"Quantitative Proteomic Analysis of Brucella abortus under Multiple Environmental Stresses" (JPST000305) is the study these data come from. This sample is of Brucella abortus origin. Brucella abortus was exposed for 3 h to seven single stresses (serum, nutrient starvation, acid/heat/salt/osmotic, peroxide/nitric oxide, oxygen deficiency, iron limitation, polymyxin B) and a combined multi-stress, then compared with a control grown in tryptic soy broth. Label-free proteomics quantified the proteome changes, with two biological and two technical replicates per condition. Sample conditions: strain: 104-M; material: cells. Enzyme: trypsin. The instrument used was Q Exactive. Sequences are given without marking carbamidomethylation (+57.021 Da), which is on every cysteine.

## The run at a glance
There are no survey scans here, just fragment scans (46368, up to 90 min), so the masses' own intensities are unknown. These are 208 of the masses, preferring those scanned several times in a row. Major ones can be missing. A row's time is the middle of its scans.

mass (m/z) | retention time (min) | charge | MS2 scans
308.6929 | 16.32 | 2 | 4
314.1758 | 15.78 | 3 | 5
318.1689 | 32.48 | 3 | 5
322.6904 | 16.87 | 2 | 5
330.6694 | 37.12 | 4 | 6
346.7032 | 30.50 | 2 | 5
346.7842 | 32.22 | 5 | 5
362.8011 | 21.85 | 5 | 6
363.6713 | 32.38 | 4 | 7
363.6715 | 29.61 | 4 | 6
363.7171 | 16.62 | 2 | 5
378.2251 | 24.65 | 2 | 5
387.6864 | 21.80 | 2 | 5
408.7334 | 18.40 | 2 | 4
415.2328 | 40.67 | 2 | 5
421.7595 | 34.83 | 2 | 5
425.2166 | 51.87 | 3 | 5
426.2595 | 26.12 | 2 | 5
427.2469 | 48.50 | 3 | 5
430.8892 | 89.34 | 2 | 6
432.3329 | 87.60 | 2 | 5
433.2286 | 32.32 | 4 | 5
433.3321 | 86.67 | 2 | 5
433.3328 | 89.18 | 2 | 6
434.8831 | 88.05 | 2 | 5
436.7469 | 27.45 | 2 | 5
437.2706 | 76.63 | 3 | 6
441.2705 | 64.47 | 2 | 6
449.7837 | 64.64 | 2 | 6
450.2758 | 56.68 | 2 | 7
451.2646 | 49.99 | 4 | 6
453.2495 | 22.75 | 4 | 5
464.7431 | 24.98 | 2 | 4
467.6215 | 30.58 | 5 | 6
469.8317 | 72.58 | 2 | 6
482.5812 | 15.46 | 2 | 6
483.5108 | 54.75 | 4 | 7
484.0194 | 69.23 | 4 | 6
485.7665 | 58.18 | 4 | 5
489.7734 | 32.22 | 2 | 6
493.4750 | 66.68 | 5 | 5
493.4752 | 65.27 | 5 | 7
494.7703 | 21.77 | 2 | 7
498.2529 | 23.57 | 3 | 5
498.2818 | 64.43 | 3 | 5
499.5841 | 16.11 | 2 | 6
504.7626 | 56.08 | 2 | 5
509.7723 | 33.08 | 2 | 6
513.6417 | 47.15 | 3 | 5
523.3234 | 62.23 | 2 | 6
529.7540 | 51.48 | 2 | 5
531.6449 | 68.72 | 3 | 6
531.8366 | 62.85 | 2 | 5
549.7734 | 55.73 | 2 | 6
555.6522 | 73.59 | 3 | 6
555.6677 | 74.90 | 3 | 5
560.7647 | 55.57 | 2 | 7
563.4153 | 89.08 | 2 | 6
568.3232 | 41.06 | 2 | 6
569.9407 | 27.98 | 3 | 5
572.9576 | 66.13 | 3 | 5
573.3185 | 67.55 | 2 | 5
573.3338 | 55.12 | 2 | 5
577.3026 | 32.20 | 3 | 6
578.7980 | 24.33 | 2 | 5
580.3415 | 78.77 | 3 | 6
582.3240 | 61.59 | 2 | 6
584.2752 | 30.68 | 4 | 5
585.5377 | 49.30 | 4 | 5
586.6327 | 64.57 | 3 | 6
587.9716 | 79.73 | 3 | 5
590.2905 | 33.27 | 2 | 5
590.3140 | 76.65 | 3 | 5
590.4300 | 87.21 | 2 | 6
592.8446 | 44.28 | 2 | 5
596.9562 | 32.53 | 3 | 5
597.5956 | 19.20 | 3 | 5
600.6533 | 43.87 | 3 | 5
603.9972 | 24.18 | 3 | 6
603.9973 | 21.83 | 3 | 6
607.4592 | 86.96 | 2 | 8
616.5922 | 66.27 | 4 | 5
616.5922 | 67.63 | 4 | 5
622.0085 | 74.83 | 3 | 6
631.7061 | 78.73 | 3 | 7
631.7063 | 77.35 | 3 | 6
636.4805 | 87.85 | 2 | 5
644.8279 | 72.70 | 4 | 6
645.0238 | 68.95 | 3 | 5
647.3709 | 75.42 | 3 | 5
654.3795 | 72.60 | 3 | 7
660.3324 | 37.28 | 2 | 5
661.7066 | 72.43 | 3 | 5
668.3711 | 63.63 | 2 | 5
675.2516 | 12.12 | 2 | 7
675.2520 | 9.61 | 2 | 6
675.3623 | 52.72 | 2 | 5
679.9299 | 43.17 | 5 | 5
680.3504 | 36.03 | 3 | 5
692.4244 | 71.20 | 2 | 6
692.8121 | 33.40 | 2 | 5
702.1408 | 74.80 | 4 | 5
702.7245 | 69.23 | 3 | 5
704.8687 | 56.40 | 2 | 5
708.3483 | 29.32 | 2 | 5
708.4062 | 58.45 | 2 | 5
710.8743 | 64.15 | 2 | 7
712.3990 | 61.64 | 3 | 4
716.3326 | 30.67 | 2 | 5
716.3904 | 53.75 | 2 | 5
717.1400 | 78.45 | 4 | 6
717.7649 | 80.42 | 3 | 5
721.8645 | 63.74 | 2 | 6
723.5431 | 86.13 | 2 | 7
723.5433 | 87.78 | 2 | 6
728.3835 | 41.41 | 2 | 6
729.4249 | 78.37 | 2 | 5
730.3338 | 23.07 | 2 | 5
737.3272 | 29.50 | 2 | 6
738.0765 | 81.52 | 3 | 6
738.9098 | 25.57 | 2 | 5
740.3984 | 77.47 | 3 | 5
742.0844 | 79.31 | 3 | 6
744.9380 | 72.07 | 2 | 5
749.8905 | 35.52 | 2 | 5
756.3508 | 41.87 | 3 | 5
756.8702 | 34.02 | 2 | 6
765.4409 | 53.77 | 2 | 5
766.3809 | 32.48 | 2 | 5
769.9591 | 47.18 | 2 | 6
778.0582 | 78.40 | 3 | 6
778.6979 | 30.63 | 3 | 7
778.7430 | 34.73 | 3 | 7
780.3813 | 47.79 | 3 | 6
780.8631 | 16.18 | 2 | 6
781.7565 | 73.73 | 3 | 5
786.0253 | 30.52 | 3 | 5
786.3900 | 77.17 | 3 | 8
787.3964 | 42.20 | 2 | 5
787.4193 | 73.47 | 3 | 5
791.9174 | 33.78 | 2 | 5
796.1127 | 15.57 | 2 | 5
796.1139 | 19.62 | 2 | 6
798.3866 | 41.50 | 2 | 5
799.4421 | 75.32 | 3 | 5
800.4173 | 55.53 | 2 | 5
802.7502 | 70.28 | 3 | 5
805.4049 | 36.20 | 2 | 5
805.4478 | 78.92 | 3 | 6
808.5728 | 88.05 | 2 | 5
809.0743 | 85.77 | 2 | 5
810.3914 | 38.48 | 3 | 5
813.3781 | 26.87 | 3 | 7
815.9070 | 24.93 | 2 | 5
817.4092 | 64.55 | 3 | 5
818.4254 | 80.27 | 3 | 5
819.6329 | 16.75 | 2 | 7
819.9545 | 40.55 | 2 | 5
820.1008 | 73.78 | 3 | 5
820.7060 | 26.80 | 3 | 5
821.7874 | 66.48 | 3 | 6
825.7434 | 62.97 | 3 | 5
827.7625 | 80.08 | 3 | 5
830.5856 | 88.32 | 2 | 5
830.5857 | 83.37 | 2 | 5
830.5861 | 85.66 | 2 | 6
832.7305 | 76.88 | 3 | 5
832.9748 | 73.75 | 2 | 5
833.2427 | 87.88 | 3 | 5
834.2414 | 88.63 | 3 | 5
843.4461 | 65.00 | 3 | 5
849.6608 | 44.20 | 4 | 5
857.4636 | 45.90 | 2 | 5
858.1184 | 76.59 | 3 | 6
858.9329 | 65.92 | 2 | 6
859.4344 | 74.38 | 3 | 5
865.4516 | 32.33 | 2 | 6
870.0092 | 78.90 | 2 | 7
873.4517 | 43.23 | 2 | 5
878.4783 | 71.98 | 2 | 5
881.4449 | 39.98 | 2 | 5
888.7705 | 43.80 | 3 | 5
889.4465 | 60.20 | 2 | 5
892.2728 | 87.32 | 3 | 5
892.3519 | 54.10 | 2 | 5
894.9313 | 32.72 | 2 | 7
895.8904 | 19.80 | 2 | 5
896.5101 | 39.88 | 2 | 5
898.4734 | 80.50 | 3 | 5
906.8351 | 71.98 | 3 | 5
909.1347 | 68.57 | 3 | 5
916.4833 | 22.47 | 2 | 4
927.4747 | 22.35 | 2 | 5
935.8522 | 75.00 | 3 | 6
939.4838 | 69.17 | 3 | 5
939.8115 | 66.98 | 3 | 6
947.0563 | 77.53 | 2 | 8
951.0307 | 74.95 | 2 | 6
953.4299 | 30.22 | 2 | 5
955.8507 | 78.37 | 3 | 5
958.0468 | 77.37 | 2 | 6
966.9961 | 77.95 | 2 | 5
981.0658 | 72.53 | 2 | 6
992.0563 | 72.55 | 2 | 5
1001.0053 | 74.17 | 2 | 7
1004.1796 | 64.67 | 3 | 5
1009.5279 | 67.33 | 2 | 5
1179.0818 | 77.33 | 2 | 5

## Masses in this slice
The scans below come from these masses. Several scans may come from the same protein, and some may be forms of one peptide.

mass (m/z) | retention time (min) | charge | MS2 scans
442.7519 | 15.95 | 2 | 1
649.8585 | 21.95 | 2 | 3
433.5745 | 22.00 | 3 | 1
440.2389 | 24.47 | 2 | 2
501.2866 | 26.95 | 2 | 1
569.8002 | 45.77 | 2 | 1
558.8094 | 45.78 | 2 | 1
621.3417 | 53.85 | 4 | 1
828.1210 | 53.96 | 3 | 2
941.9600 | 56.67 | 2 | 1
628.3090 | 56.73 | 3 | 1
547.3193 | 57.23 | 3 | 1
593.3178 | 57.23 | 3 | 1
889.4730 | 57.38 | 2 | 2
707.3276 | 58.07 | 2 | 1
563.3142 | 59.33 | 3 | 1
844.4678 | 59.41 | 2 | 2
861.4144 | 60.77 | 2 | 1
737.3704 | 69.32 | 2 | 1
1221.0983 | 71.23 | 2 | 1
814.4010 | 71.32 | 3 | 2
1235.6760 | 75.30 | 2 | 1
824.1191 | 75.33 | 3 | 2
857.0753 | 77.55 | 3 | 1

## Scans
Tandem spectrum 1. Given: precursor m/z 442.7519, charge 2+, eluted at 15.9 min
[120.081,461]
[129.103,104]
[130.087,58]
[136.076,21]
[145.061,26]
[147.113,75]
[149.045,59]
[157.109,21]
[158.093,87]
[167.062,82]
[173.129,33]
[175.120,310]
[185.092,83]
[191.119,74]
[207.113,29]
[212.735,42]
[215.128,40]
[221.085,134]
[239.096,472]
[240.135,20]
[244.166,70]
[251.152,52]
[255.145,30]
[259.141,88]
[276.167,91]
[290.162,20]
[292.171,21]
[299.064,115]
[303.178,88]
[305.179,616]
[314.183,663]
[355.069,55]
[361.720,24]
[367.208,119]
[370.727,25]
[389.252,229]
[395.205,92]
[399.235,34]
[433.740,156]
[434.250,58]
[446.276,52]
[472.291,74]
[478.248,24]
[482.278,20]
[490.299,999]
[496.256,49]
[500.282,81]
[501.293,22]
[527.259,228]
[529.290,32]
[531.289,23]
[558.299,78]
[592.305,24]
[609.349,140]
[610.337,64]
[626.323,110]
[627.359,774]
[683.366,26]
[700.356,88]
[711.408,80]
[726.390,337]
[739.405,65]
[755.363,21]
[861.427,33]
Sequence: SGIHTITR
P(correct): 99%
Fragment matches: 490.299 is y4, 627.359 is y5, 314.183 is y5++, 305.179 is y5-H2O++, 175.120 is y1, 389.252 is y3, 609.349 is y5-H2O, 367.208 is a4, 395.205 is b4, 276.167 is y2, 259.141 is y2-NH3, 158.093 is y1-NH3, 472.291 is y4-H2O, 610.337 is y5-NH3, 251.152 is int. IH, 496.256 is b5, 399.235 is y7++, 145.061 is b2, 370.727 is y6++, 361.720 is y6-H2O++, 157.109 is y1-H2O, 240.135 is b3-H2O

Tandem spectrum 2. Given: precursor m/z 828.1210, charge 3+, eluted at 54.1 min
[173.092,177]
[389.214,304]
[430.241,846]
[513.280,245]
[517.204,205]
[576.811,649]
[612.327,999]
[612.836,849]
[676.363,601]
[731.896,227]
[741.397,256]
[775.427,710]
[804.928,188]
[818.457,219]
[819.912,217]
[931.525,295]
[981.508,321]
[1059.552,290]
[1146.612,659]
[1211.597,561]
Sequence: YTDHLGRPIVAISGAGVVSSLGQGK
P(correct): 90%
Fragment matches: 612.327 is b11++, 775.427 is y8, 1146.612 is y13, 576.811 is b10++, 676.363 is y7, 389.214 is y4, 931.525 is y10, 731.896 is b14-H2O++, 517.204 is b4, 804.928 is b16++

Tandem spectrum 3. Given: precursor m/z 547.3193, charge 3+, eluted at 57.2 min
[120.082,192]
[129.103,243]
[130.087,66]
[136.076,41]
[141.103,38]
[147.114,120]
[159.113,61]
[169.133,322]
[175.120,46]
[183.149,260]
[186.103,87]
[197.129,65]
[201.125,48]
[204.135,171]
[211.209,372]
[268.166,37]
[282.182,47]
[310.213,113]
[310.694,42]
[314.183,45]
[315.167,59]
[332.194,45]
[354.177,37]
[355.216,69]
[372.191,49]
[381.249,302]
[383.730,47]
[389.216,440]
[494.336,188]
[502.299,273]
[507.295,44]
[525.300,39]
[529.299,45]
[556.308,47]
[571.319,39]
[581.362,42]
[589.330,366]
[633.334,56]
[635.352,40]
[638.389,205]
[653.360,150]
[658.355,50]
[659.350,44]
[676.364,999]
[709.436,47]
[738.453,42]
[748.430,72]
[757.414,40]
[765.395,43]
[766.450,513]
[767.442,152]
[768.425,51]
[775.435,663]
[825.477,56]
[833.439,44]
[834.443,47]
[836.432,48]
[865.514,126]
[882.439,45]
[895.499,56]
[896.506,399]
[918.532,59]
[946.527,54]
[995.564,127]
Against scan 2, this peptide measures about 842.41 Da lighter. The peaks in common include scan 2's y4, y7 and y8.
Sequence: PIVAISGAGVVSSLGQGK
P(correct): 99%
Fragment matches: 676.364 is y7, 775.435 is y8, 766.450 is b9, 389.216 is y4, 589.330 is y6, 381.249 is b4, 502.299 is y5, 183.149 is a2, 129.103 is y1-H2O, 638.389 is b7, 494.336 is b5, 204.135 is y2, 865.514 is b10, 147.114 is y1, 310.213 is b3, 748.430 is b9-H2O, 130.087 is y1-NH3, 315.167 is y3-NH3, 658.355 is y7-H2O, 372.191 is y4-NH3, 201.125 is int. IS, 709.436 is b8, 314.183 is y3-H2O, 332.194 is y3, 581.362 is b6, 738.453 is a9, 757.414 is y8-H2O, 571.319 is y6-H2O

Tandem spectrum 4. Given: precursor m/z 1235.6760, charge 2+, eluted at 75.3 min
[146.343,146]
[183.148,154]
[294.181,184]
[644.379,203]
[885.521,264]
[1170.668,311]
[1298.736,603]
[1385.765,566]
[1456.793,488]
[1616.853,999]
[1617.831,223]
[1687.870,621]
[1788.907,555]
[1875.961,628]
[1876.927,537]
Sequence: GLPITLSTACASGATAIQLGVEAIR
P(correct): 90%
Fragment matches: 1616.853 is y16, 1875.961 is y19, 1687.870 is y17, 1298.736 is y13, 1385.765 is y14, 1788.907 is y18, 1456.793 is y15, 1170.668 is y11, 885.521 is y8, 644.379 is y6

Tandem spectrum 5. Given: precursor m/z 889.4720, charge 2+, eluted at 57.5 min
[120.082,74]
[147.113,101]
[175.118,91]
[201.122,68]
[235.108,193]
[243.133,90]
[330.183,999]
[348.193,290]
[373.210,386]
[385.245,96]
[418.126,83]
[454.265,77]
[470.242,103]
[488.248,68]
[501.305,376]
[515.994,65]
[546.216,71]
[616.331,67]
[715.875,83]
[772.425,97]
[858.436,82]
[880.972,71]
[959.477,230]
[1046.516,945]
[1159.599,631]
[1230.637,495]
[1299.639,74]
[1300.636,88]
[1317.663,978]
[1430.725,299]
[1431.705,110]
Sequence: FSLLSALSTQNDKPEK
P(correct): 99%
Fragment matches: 330.183 is b3-H2O, 1317.663 is y12, 1046.516 is y9, 1159.599 is y10, 1230.637 is y11, 373.210 is y3, 501.305 is y4, 348.193 is b3, 959.477 is y8, 235.108 is b2, 147.113 is y1, 772.425 is y14++, 385.245 is int. LLSA, 1300.636 is y12-NH3, 715.875 is y13++, 858.436 is y7, 120.082 is F immonium, 1299.639 is y12-H2O, 880.972 is precursor-NH3++, 201.122 is int. SL, 616.331 is y5

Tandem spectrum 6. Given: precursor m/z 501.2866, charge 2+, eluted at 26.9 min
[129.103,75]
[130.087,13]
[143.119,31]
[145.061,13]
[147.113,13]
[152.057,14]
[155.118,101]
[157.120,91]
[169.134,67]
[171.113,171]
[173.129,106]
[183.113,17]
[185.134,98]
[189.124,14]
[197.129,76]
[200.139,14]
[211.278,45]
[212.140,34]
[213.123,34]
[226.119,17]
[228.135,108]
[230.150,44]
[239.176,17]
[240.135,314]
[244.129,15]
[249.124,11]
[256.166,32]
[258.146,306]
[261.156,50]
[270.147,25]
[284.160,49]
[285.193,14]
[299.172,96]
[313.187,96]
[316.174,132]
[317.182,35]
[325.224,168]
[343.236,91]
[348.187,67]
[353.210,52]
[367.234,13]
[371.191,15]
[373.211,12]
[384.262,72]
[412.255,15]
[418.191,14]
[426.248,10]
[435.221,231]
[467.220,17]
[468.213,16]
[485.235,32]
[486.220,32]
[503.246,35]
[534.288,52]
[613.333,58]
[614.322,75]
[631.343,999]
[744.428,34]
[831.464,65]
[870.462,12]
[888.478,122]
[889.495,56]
Sequence: LGSIPVSSNK
P(correct): 99%
Fragment matches: 631.343 is y6, 240.135 is b3-H2O, 258.146 is b3, 435.221 is y4, 171.113 is b2, 316.174 is y6++, 888.478 is y9, 197.129 is int. PV, 129.103 is y1-H2O, 614.322 is y6-NH3, 169.134 is int. PV-CO, 348.187 is y3, 831.464 is y8, 613.333 is y6-H2O, 534.288 is y5, 261.156 is y2, 284.160 is int. PVS, 230.150 is a3, 744.428 is y7, 485.235 is int. PVSSN, 143.119 is a2, 371.191 is int. PVSS, 244.129 is y2-NH3, 418.191 is y4-NH3, 145.061 is int. GS, 147.113 is y1, 130.087 is y1-NH3, 870.462 is y9-H2O

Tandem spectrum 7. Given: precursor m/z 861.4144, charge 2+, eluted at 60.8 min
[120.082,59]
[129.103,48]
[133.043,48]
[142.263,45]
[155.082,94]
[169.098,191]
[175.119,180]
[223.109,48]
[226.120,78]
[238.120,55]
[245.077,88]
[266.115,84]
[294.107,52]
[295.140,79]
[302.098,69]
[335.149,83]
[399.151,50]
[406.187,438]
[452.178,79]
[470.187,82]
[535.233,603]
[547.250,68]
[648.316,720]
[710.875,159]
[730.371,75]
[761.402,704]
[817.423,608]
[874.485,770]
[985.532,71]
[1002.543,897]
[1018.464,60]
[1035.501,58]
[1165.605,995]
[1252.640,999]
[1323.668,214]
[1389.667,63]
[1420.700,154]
Sequence: DEGPASYQLLLEACR
P(correct): 99%
Fragment matches: 1252.640 is y10, 1165.605 is y9, 1002.543 is y8, 874.485 is y7, 648.316 is y5, 761.402 is y6, 535.233 is y4, 406.187 is y3, 1323.668 is y11, 169.098 is int. PA, 175.119 is y1, 710.875 is y12++, 155.082 is int. GP, 245.077 is b2, 335.149 is y2, 470.187 is b5, 452.178 is b5-H2O, 226.120 is int. GPA, 730.371 is y13-H2O++, 985.532 is y8-NH3, 302.098 is b3, 547.250 is int. PASYQ, 399.151 is b4, 133.043 is C(cam) immonium

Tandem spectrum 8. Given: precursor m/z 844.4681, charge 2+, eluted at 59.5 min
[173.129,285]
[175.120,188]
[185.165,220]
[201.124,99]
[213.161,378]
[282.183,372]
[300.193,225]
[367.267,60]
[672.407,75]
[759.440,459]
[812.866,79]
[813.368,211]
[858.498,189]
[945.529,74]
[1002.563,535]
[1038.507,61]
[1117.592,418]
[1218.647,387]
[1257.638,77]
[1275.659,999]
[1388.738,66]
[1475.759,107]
Sequence: VLSIGTDGSVSAEALIR
P(correct): 99%
Fragment matches: 1275.659 is y13, 1002.563 is y10, 759.440 is y7, 1117.592 is y11, 1218.647 is y12, 213.161 is b2, 282.183 is b3-H2O, 173.129 is int. LS-CO, 300.193 is b3, 185.165 is a2, 858.498 is y8, 175.120 is y1, 1475.759 is y15, 201.124 is int. LS, 1257.638 is y13-H2O, 672.407 is y6, 945.529 is y9, 1388.738 is y14

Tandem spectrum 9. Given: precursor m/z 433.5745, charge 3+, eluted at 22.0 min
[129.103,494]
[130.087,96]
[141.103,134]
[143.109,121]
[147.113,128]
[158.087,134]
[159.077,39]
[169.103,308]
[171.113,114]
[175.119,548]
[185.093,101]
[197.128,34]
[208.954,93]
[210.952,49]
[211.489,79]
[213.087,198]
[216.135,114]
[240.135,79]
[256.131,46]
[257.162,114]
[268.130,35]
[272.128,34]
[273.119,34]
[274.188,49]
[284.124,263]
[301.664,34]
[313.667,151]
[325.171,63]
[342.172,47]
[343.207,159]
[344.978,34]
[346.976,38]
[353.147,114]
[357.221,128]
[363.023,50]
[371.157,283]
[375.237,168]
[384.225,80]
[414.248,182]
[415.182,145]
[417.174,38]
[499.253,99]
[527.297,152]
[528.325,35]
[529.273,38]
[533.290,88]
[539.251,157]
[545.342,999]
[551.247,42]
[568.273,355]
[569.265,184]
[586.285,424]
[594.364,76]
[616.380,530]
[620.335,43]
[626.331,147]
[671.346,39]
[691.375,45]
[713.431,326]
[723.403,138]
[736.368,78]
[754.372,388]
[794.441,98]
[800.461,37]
Sequence: SKPDASPAIGTVR
P(correct): 98%
Fragment matches: 545.342 is y5, 175.119 is y1, 616.380 is y6, 586.285 is b6, 754.372 is b8, 568.273 is b6-H2O, 713.431 is y7, 371.157 is int. PDAS, 284.124 is int. PDA, 213.087 is int. PD, 414.248 is y4-H2O, 375.237 is y3, 539.251 is int. PDASPA, 357.221 is y7++, 171.113 is int. IG, 257.162 is y2-NH3, 216.135 is b2, 185.093 is int. SP, 499.253 is b5, 533.290 is y11-H2O++, 736.368 is b8-H2O, 274.188 is y2, 342.172 is b7++, 256.131 is int. ASP, 159.077 is int. AS, 800.461 is y8

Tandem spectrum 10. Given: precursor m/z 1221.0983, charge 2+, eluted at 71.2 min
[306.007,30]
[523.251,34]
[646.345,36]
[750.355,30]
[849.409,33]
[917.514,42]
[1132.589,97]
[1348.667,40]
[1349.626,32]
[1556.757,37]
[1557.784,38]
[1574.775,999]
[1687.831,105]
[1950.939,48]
Sequence: FSGTVDFLPESESGASALSEALAR
P(correct): 90%
Fragment matches: 1574.775 is y16, 1687.831 is y17, 1132.589 is y12, 917.514 is y9, 1348.667 is y14, 1556.757 is y16-H2O, 646.345 is y6, 849.409 is b8-H2O

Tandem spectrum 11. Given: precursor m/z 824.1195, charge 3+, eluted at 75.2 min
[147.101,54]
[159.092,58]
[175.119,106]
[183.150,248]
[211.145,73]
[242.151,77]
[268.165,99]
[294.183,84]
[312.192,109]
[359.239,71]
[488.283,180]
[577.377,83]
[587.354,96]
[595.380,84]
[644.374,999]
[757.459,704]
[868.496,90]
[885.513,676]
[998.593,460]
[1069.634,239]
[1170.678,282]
The same neutral mass as scan 4, in a different charge state and at about the same time. Shared peaks include that scan's y6, y8 and y11.
Sequence: GLPITLSTACASGATAIQLGVEAIR
P(correct): 99%
Fragment matches: 644.374 is y6, 757.459 is y7, 885.513 is y8, 998.593 is y9, 1170.678 is y11, 183.150 is int. LP-CO, 1069.634 is y10, 488.283 is y4, 312.192 is int. PIT, 175.119 is y1, 268.165 is b3, 587.354 is y5, 868.496 is y8-NH3, 294.183 is y5++, 595.380 is b6, 577.377 is b6-H2O, 242.151 is int. IQ, 211.145 is int. LP, 359.239 is y3

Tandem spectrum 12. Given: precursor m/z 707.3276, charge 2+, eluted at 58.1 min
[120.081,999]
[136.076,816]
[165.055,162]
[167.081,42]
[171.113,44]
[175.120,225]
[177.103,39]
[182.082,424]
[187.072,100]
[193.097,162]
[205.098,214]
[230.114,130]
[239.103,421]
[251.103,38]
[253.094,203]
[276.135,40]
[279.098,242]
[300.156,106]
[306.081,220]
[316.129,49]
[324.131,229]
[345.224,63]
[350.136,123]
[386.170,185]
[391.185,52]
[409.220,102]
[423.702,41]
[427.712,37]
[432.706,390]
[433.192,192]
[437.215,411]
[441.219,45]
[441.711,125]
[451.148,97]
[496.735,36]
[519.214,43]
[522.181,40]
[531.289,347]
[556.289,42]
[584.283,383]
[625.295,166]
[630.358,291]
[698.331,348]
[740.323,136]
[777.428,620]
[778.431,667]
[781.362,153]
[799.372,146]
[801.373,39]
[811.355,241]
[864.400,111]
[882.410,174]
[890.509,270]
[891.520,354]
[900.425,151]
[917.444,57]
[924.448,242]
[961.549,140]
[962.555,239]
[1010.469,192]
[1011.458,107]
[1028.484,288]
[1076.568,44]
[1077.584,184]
Sequence: HDALFNTTQFGY
P(correct): 99%
Fragment matches: 120.081 is F immonium, 136.076 is Y immonium, 182.082 is y1, 239.103 is y2, 437.215 is b4, 584.283 is b5, 698.331 is b6, 1028.484 is b9, 324.131 is b3, 205.098 is int. FG, 253.094 is b2, 1010.469 is b9-H2O, 386.170 is y3, 882.410 is b8-H2O, 781.362 is b7-H2O, 900.425 is b8, 799.372 is b7, 230.114 is int. TQ, 441.711 is b8-H2O++, 1011.458 is b9-NH3, 300.156 is int. DAL, 409.220 is a4, 187.072 is int. DA, 391.185 is b7-H2O++, 556.289 is a5, 276.135 is int. QF, 177.103 is int. FG-CO

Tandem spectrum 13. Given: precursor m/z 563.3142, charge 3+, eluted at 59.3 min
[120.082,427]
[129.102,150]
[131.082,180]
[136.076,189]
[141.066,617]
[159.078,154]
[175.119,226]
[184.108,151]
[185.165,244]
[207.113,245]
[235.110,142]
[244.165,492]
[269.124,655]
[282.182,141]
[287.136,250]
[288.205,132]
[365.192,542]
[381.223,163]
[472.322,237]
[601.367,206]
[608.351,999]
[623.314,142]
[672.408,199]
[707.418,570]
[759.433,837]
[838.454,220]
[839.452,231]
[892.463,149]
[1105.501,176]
Same neutral mass as scan 8, at another charge and at about the same time. Shared peaks include that scan's y1, y6 and y7.
Sequence: VLSIGTDGSVSAEALIR
P(correct): 90%
Fragment matches: 759.433 is y7, 185.165 is a2, 472.322 is y4, 175.119 is y1, 601.367 is y5, 672.408 is y6, 282.182 is b3-H2O, 288.205 is y2

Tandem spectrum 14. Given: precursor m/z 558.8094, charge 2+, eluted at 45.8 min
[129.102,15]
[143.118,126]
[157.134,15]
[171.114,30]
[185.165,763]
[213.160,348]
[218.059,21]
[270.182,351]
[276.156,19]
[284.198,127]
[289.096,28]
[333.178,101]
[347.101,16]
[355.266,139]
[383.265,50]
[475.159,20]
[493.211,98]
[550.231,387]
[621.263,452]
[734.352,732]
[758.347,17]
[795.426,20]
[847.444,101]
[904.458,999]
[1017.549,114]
Sequence: VLGILAGCGEK
P(correct): 99%
Fragment matches: 904.458 is y9, 185.165 is a2, 734.352 is y7, 621.263 is y6, 550.231 is y5, 270.182 is b3, 213.160 is b2, 284.198 is int. LGI, 143.118 is int. LG-CO, 1017.549 is y10, 333.178 is y3, 847.444 is y8, 493.211 is y4, 383.265 is b4, 171.114 is int. LG, 289.096 is int. AGC, 218.059 is int. GC, 276.156 is y2, 347.101 is int. CGE, 129.102 is y1-H2O

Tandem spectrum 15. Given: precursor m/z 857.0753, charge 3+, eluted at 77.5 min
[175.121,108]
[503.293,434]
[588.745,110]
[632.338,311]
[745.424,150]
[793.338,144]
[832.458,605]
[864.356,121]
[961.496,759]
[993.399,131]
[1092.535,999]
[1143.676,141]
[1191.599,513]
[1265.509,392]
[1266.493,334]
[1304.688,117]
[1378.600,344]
Sequence: DRDGFAMAEGSGALVMESLESAVAR
P(correct): 99%
Fragment matches: 1092.535 is y10, 961.496 is y9, 832.458 is y8, 1191.599 is y11, 503.293 is y5, 1265.509 is b13, 1378.600 is b14, 632.338 is y6, 745.424 is y7, 793.338 is b7, 993.399 is b9, 864.356 is b8, 1304.688 is y12, 588.745 is b12-H2O++, 175.121 is y1

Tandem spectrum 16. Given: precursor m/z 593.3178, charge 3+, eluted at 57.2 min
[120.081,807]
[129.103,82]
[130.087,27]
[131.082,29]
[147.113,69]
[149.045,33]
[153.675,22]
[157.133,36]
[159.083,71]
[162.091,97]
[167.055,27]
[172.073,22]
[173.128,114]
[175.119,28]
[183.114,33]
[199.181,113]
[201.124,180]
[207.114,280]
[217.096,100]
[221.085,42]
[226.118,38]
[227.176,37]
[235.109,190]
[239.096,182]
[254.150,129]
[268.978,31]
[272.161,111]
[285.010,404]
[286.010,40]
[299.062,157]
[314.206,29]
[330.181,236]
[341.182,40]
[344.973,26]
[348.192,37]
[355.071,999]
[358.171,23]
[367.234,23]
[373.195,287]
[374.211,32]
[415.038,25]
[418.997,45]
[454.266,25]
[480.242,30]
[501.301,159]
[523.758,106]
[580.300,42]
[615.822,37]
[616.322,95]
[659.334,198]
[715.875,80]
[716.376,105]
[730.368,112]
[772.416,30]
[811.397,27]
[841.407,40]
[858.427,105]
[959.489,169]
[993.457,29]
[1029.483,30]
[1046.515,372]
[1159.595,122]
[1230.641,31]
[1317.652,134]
Same neutral mass as scan 5, at another charge and at about the same time. Shared peaks include that scan's y7, y8, y9, y10, y11, y12, y13++ and y14++.
Sequence: FSLLSALSTQNDKPEK
P(correct): 99%
Fragment matches: 120.081 is F immonium, 1046.515 is y9, 207.114 is a2, 330.181 is b3-H2O, 659.334 is y12++, 235.109 is b2, 201.124 is int. SL, 959.489 is y8, 501.301 is y4, 1317.652 is y12, 254.150 is int. LSA-H2O, 1159.595 is y10, 173.128 is int. SL-CO, 199.181 is int. LL-CO, 730.368 is y6, 272.161 is int. LSA, 523.758 is y9++, 858.427 is y7, 716.376 is y13++ isotope, 217.096 is b2-H2O, 616.322 is y5, 129.103 is y1-H2O, 715.875 is y13++, 147.113 is y1, 580.300 is y10++, 841.407 is y7-NH3, 341.182 is int. DKP, 227.176 is int. LL, 348.192 is b3, 615.822 is y11++, 183.114 is int. SL-H2O, 1230.641 is y11, 480.242 is y8++, 772.416 is y14++, 1029.483 is y9-NH3, 314.206 is int. SLL, 130.087 is y1-NH3, 358.171 is int. NDK

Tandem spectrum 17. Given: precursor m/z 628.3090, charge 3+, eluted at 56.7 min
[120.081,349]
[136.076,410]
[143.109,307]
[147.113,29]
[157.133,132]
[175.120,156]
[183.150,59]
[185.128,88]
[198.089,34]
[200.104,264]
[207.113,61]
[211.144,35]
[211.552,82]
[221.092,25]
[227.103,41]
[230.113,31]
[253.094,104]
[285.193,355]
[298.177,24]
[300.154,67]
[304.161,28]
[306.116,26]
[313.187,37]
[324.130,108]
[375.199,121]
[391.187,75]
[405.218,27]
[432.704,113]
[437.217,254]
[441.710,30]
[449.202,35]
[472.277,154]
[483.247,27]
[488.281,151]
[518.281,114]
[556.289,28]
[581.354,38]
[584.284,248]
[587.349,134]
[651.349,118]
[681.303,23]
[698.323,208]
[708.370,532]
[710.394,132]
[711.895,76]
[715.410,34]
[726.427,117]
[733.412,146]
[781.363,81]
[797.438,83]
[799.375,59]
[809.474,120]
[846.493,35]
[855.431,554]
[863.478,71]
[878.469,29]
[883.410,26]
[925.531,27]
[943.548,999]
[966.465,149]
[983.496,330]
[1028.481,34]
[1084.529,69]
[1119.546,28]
Compared with scan 12, the neutral mass is about 469.26 Da heavier. Recurring here: that scan's b2, b3, b4, b5, b6, b7 and b9. Moved by the same mass: scan 12's y1 to 651.349 (y5 here), y2 to 708.370 (y6 here), y3 to 855.431 (y7 here).
Sequence: HDALFNTTQFGYIAER
P(correct): 99%
Fragment matches: 855.431 is y7, 708.370 is y6, 136.076 is Y immonium, 120.081 is F immonium, 983.496 is y8, 437.217 is b4, 584.284 is b5, 698.323 is b6, 175.120 is y1, 488.281 is y4, 966.465 is y8-NH3, 157.133 is int. AL-CO, 375.199 is y3, 651.349 is y5, 324.130 is b3, 253.094 is b2, 185.128 is int. AL, 781.363 is b7-H2O, 391.187 is b7-H2O++, 1084.529 is y9, 300.154 is int. DAL, 799.375 is b7, 1028.481 is b9, 230.113 is int. TQ, 441.710 is b8-H2O++, 304.161 is y2, 556.289 is a5, 483.247 is y8-H2O++, 306.116 is b3-H2O, 221.092 is int. GY, 681.303 is b6-NH3
Likely co-fragmented peptide: AAGIPLSASLLDK/2 at m/z 628.37, with 147.113 is y1, 200.104 is b3, 313.187 is b4, 733.412 is y7, 846.493 is y8, 943.548 is y9

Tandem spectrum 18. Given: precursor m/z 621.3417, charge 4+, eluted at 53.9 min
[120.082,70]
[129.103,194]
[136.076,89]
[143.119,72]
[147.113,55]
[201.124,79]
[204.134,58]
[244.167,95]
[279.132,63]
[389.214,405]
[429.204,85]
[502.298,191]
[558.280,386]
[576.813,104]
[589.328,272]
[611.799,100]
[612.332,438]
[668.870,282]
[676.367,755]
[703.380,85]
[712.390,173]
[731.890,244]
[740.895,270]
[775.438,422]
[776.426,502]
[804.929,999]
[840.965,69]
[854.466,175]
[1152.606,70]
The same neutral mass as scan 2, at another charge and at about the same time. Shared peaks include that scan's b10++, b11++, b16++, y4, y7 and y8.
Sequence: YTDHLGRPIVAISGAGVVSSLGQGK
P(correct): 99%
Fragment matches: 804.929 is b16++, 676.367 is y7, 776.426 is b15++, 612.332 is b11++, 775.438 is y8, 389.214 is y4, 668.870 is b12++, 589.328 is y6, 740.895 is b14++, 731.890 is b14-H2O++, 129.103 is y1-H2O, 502.298 is y5, 854.466 is b17++, 712.390 is b13++, 576.813 is b10++, 136.076 is Y immonium, 703.380 is b13-H2O++, 201.124 is int. IS, 1152.606 is b10, 204.134 is y2, 147.113 is y1

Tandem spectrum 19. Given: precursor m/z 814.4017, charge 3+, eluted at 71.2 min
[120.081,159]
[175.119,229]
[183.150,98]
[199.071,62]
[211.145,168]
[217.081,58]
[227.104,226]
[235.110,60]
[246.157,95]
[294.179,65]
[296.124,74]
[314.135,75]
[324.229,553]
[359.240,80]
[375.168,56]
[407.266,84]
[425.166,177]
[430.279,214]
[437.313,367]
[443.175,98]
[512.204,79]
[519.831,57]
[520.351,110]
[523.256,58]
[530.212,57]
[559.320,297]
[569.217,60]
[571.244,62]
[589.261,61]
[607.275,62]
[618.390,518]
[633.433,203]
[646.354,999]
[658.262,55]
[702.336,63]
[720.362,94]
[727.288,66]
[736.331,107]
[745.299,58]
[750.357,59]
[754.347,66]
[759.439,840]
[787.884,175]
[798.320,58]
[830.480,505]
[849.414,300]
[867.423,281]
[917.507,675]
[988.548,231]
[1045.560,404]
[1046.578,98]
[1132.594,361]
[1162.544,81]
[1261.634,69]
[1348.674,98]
The same neutral mass as scan 10, at another charge and at about the same time. The peaks in common include scan 10's y6, y9, y12 and y14.
Sequence: FSGTVDFLPESESGASALSEALAR
P(correct): 99%
Fragment matches: 646.354 is y6, 759.439 is y7, 917.507 is y9, 830.480 is y8, 1045.560 is y11, 1132.594 is y12, 849.414 is b8-H2O, 559.320 is y5, 867.423 is b8, 988.548 is y10, 175.119 is y1, 227.104 is int. PE, 430.279 is y4, 787.884 is y16++, 211.145 is int. LP, 120.081 is F immonium, 736.331 is b7-H2O, 183.150 is int. LP-CO, 1348.674 is y14, 443.175 is int. PESE, 246.157 is y2, 1162.544 is b11-H2O, 359.240 is y3, 314.135 is int. PES, 296.124 is int. PES-H2O, 1261.634 is y13, 754.347 is b7, 607.275 is b6, 199.071 is int. ES-H2O, 589.261 is b6-H2O, 235.110 is b2, 217.081 is int. ES, 530.212 is int. PESES, 375.168 is b4-H2O

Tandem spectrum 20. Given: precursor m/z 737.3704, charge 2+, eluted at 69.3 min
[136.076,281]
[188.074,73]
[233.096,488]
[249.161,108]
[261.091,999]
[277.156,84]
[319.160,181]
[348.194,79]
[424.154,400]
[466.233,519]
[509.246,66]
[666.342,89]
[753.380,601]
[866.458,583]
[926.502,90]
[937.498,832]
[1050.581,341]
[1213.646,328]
Sequence: MEYLALSTVFGDK
P(correct): 99%
Fragment matches: 261.091 is b2, 937.498 is y9, 753.380 is y7, 866.458 is y8, 466.233 is y4, 233.096 is a2, 424.154 is b3, 1050.581 is y10, 1213.646 is y11, 136.076 is Y immonium, 319.160 is y3, 249.161 is int. YL-CO, 666.342 is y6, 277.156 is int. YL, 348.194 is int. YLA

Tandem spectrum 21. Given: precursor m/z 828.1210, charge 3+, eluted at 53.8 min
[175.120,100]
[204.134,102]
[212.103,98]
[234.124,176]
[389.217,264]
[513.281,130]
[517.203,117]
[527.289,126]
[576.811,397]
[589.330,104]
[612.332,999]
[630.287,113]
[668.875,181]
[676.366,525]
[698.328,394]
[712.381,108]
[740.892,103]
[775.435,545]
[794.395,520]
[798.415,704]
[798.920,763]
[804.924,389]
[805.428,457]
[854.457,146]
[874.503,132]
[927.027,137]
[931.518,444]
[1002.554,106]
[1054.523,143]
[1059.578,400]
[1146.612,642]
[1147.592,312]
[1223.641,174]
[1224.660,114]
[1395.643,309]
Same precursor as scan 2 and at about the same time. Recurring here: that scan's b10++, b11++, b16++, y4, y7, y8, y10 and y13.
Sequence: YTDHLGRPIVAISGAGVVSSLGQGK
P(correct): 99%
Fragment matches: 612.332 is b11++, 1146.612 is y13, 775.435 is y8, 676.366 is y7, 805.428 is b16++ isotope, 931.518 is y10, 1059.578 is y12, 576.811 is b10++, 804.924 is b16++, 389.217 is y4, 668.875 is b12++, 1223.641 is b11, 854.457 is b17++, 927.027 is y20++, 874.503 is y9, 517.203 is b4, 630.287 is b5, 712.381 is b13++, 1002.554 is y11, 589.330 is y6, 740.892 is b14++, 204.134 is y2

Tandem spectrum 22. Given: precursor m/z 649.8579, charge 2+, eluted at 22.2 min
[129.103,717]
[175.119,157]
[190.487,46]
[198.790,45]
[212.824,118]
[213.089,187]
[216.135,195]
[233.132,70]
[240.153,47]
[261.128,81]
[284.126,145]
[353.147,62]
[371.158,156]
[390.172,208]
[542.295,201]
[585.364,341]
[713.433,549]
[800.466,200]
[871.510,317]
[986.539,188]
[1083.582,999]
Same neutral mass as scan 9, in a different charge state and at about the same time. The peaks in common include scan 9's b2, y1, y7 and y8.
Sequence: SKPDASPAIGTVR
P(correct): 99%
Fragment matches: 1083.582 is y11, 713.433 is y7, 871.510 is y9, 542.295 is y11++, 800.466 is y8, 216.135 is b2, 986.539 is y10, 213.089 is int. PD, 175.119 is y1, 371.158 is int. PDAS, 284.126 is int. PDA

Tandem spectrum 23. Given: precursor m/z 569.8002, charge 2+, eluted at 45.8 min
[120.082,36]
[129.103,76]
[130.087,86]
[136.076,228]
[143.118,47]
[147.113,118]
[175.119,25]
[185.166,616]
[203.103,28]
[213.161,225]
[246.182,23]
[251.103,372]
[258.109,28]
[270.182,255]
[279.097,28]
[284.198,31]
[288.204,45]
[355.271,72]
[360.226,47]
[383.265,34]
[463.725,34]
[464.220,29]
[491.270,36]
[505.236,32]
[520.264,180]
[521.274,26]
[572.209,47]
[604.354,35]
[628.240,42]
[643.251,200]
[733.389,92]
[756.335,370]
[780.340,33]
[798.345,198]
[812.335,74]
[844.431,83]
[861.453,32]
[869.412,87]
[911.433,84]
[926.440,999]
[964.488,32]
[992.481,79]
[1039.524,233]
Compared with scan 14, the neutral mass is about 21.98 Da heavier. The peaks in common include that scan's b2, b3 and b4. Shifted by that mass: scan 14's y5 to 572.209, y6 to 643.251, y7 to 756.335, y8 to 869.412, y9 to 926.440.
Sequence: VLGILAGCGEK with a sodium ion in place of a proton (+21.982 Da) (unlocalised)
P(correct): 90%
Fragment matches: 926.440 is y9, 185.166 is a2, 756.335 is y7, 270.182 is b3, 1039.524 is y10, 213.161 is b2, 643.251 is y6, 520.264 is y10++, 147.113 is y1, 869.412 is y8, 130.087 is y1-NH3, 992.481 is b10, 129.103 is y1-H2O, 355.271 is a4, 572.209 is y5, 463.725 is y9++, 383.265 is b4, 964.488 is a10, 284.198 is int. LGI

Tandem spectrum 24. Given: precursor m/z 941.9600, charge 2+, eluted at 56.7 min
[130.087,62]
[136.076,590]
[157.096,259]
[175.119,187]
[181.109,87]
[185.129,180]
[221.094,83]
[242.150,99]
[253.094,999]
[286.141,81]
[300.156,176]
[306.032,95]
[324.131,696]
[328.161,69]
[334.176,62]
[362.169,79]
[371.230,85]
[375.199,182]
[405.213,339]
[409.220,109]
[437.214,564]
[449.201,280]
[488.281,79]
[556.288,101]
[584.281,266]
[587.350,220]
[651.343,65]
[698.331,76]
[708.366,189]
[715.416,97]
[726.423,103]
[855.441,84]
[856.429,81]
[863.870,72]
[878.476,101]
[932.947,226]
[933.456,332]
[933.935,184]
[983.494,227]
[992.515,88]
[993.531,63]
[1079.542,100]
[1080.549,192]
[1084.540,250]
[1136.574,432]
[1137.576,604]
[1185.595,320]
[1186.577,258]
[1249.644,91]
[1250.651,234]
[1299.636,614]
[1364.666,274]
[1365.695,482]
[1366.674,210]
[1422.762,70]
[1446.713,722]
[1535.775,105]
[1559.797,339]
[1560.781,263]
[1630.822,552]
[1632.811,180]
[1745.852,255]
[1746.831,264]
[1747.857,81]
Same neutral mass as scan 17, at another charge and at about the same time. Shared peaks include scan 17's y1, y3, y4, y5, y6, y7, y8 and y9.
Sequence: HDALFNTTQFGYIAER
P(correct): 99%
Fragment matches: 253.094 is b2, 1446.713 is y12, 324.131 is b3, 1299.636 is y11, 136.076 is Y immonium, 437.214 is b4, 1630.822 is y14, 1559.797 is y13, 933.456 is precursor-NH3++, 1185.595 is y10, 584.281 is b5, 1745.852 is y15, 1084.540 is y9, 983.494 is y8, 932.947 is precursor-H2O++, 708.366 is y6, 175.119 is y1, 375.199 is y3, 300.156 is int. DAL, 409.220 is a4, 556.288 is a5, 855.441 is y7, 221.094 is int. GY, 488.281 is y4, 698.331 is b6, 651.343 is y5, 334.176 is int. GYI
Likely co-fragmented peptide: ALYGIDLGSNYQAQQLK/2 at m/z 941.49, with 185.129 is b2, 405.213 is b4, 587.350 is y5, 715.416 is y6, 878.476 is y7, 992.515 is y8, 1136.574 is y10, 1366.674 is b13

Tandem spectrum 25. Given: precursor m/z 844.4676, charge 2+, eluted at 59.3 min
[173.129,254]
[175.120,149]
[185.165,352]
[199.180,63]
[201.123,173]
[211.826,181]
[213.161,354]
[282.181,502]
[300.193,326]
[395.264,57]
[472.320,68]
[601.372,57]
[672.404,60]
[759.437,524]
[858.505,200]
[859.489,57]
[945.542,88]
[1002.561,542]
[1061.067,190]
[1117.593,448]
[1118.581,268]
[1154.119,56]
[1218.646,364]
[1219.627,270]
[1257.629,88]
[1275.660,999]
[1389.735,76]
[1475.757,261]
Same neutral mass as scan 13, in a different charge state and at about the same time. The peaks in common include scan 13's y1, y4, y5, y6 and y7.
Sequence: VLSIGTDGSVSAEALIR
P(correct): 99%
Fragment matches: 1275.660 is y13, 1002.561 is y10, 759.437 is y7, 282.181 is b3-H2O, 1117.593 is y11, 1218.646 is y12, 213.161 is b2, 185.165 is a2, 300.193 is b3, 1475.757 is y15, 173.129 is int. LS-CO, 858.505 is y8, 201.123 is int. LS, 175.120 is y1, 1257.629 is y13-H2O, 945.542 is y9, 472.320 is y4, 672.404 is y6, 395.264 is b4-H2O, 601.372 is y5

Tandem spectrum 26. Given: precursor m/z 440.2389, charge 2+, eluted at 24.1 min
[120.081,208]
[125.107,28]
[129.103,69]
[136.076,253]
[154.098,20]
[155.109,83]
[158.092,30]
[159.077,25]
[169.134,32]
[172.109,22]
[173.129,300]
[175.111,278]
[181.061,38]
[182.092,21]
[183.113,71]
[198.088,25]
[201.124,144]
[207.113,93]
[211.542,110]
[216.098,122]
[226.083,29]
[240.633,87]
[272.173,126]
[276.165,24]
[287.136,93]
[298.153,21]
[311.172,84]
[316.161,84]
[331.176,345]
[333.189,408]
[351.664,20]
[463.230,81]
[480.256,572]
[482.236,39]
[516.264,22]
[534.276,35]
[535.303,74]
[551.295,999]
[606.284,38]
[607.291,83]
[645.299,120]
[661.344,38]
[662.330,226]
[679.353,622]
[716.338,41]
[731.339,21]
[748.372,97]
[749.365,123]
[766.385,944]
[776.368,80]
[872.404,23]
Sequence: LSQAFGTR
P(correct): 99%
Fragment matches: 551.295 is y5, 766.385 is y7, 679.353 is y6, 480.256 is y4, 333.189 is y3, 331.176 is y6-H2O++, 173.129 is a2, 662.330 is y6-NH3, 120.081 is F immonium, 201.124 is b2, 749.365 is y7-NH3, 216.098 is int. SQ, 748.372 is y7-H2O, 287.136 is int. SQA, 240.633 is y4++, 311.172 is b3-H2O, 316.161 is y3-NH3, 463.230 is y4-NH3, 183.113 is b2-H2O, 661.344 is y6-H2O, 158.092 is y1-NH3, 159.077 is int. GT, 198.088 is int. SQ-H2O, 276.165 is y2

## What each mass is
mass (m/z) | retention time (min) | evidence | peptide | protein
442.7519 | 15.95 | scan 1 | SGIHTITR | Beta-ketoacyl synthase (Q57DQ3)
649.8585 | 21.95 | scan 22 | SKPDASPAIGTVR | Beta-ketoacyl synthase (Q57DQ3)
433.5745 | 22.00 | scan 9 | SKPDASPAIGTVR | Beta-ketoacyl synthase (Q57DQ3)
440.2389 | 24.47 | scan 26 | LSQAFGTR | Beta-ketoacyl synthase (Q57DQ3)
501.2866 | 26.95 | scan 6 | LGSIPVSSNK | Beta-ketoacyl synthase (Q57DQ3)
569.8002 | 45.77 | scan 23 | VLGILAGCGEK plus a sodium ion in place of a proton (+21.982 Da), site not determined | Beta-ketoacyl synthase (Q57DQ3)
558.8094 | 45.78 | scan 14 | VLGILAGCGEK | Beta-ketoacyl synthase (Q57DQ3)
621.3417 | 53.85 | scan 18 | YTDHLGRPIVAISGAGVVSSLGQGK | Beta-ketoacyl synthase (Q57DQ3)
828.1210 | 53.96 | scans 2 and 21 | YTDHLGRPIVAISGAGVVSSLGQGK | Beta-ketoacyl synthase (Q57DQ3)
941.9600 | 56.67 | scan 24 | HDALFNTTQFGYIAER | Beta-ketoacyl synthase (Q57DQ3)
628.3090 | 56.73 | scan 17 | HDALFNTTQFGYIAER | Beta-ketoacyl synthase (Q57DQ3)
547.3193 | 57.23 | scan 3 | PIVAISGAGVVSSLGQGK | Beta-ketoacyl synthase (Q57DQ3)
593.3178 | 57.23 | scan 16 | FSLLSALSTQNDKPEK | Beta-ketoacyl synthase (Q57DQ3)
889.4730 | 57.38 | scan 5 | FSLLSALSTQNDKPEK | Beta-ketoacyl synthase (Q57DQ3)
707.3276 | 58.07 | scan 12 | HDALFNTTQFGY | Beta-ketoacyl synthase (Q57DQ3)
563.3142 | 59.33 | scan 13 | VLSIGTDGSVSAEALIR | Beta-ketoacyl synthase (Q57DQ3)
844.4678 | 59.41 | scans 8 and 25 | VLSIGTDGSVSAEALIR | Beta-ketoacyl synthase (Q57DQ3)
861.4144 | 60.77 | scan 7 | DEGPASYQLLLEACR | Beta-ketoacyl synthase (Q57DQ3)
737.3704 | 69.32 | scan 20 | MEYLALSTVFGDK | Beta-ketoacyl synthase (Q57DQ3)
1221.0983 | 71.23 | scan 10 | FSGTVDFLPESESGASALSEALAR | Beta-ketoacyl synthase (Q57DQ3)
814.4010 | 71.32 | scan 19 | FSGTVDFLPESESGASALSEALAR | Beta-ketoacyl synthase (Q57DQ3)
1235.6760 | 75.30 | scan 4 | GLPITLSTACASGATAIQLGVEAIR | Beta-ketoacyl synthase (Q57DQ3)
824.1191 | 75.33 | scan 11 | GLPITLSTACASGATAIQLGVEAIR | Beta-ketoacyl synthase (Q57DQ3)
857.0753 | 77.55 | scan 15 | DRDGFAMAEGSGALVMESLESAVAR | Beta-ketoacyl synthase (Q57DQ3)

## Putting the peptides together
- Scans 1, 2, 3, 4, 5, 6, 7, 8, 9, 10, 11, 12, 13, 14, 15, 16, 17, 18, 19, 20, 21, 22, 23, 24, 25 and 26: 16 peptides of Beta-ketoacyl synthase (BruAb1_0865, Q57DQ3). These scans cover residues 4-28, 40-47, 57-80, 124-138, 142-190, 197-229, 237-261, 265-275, 284-296 and 325-347 of its 425 residues.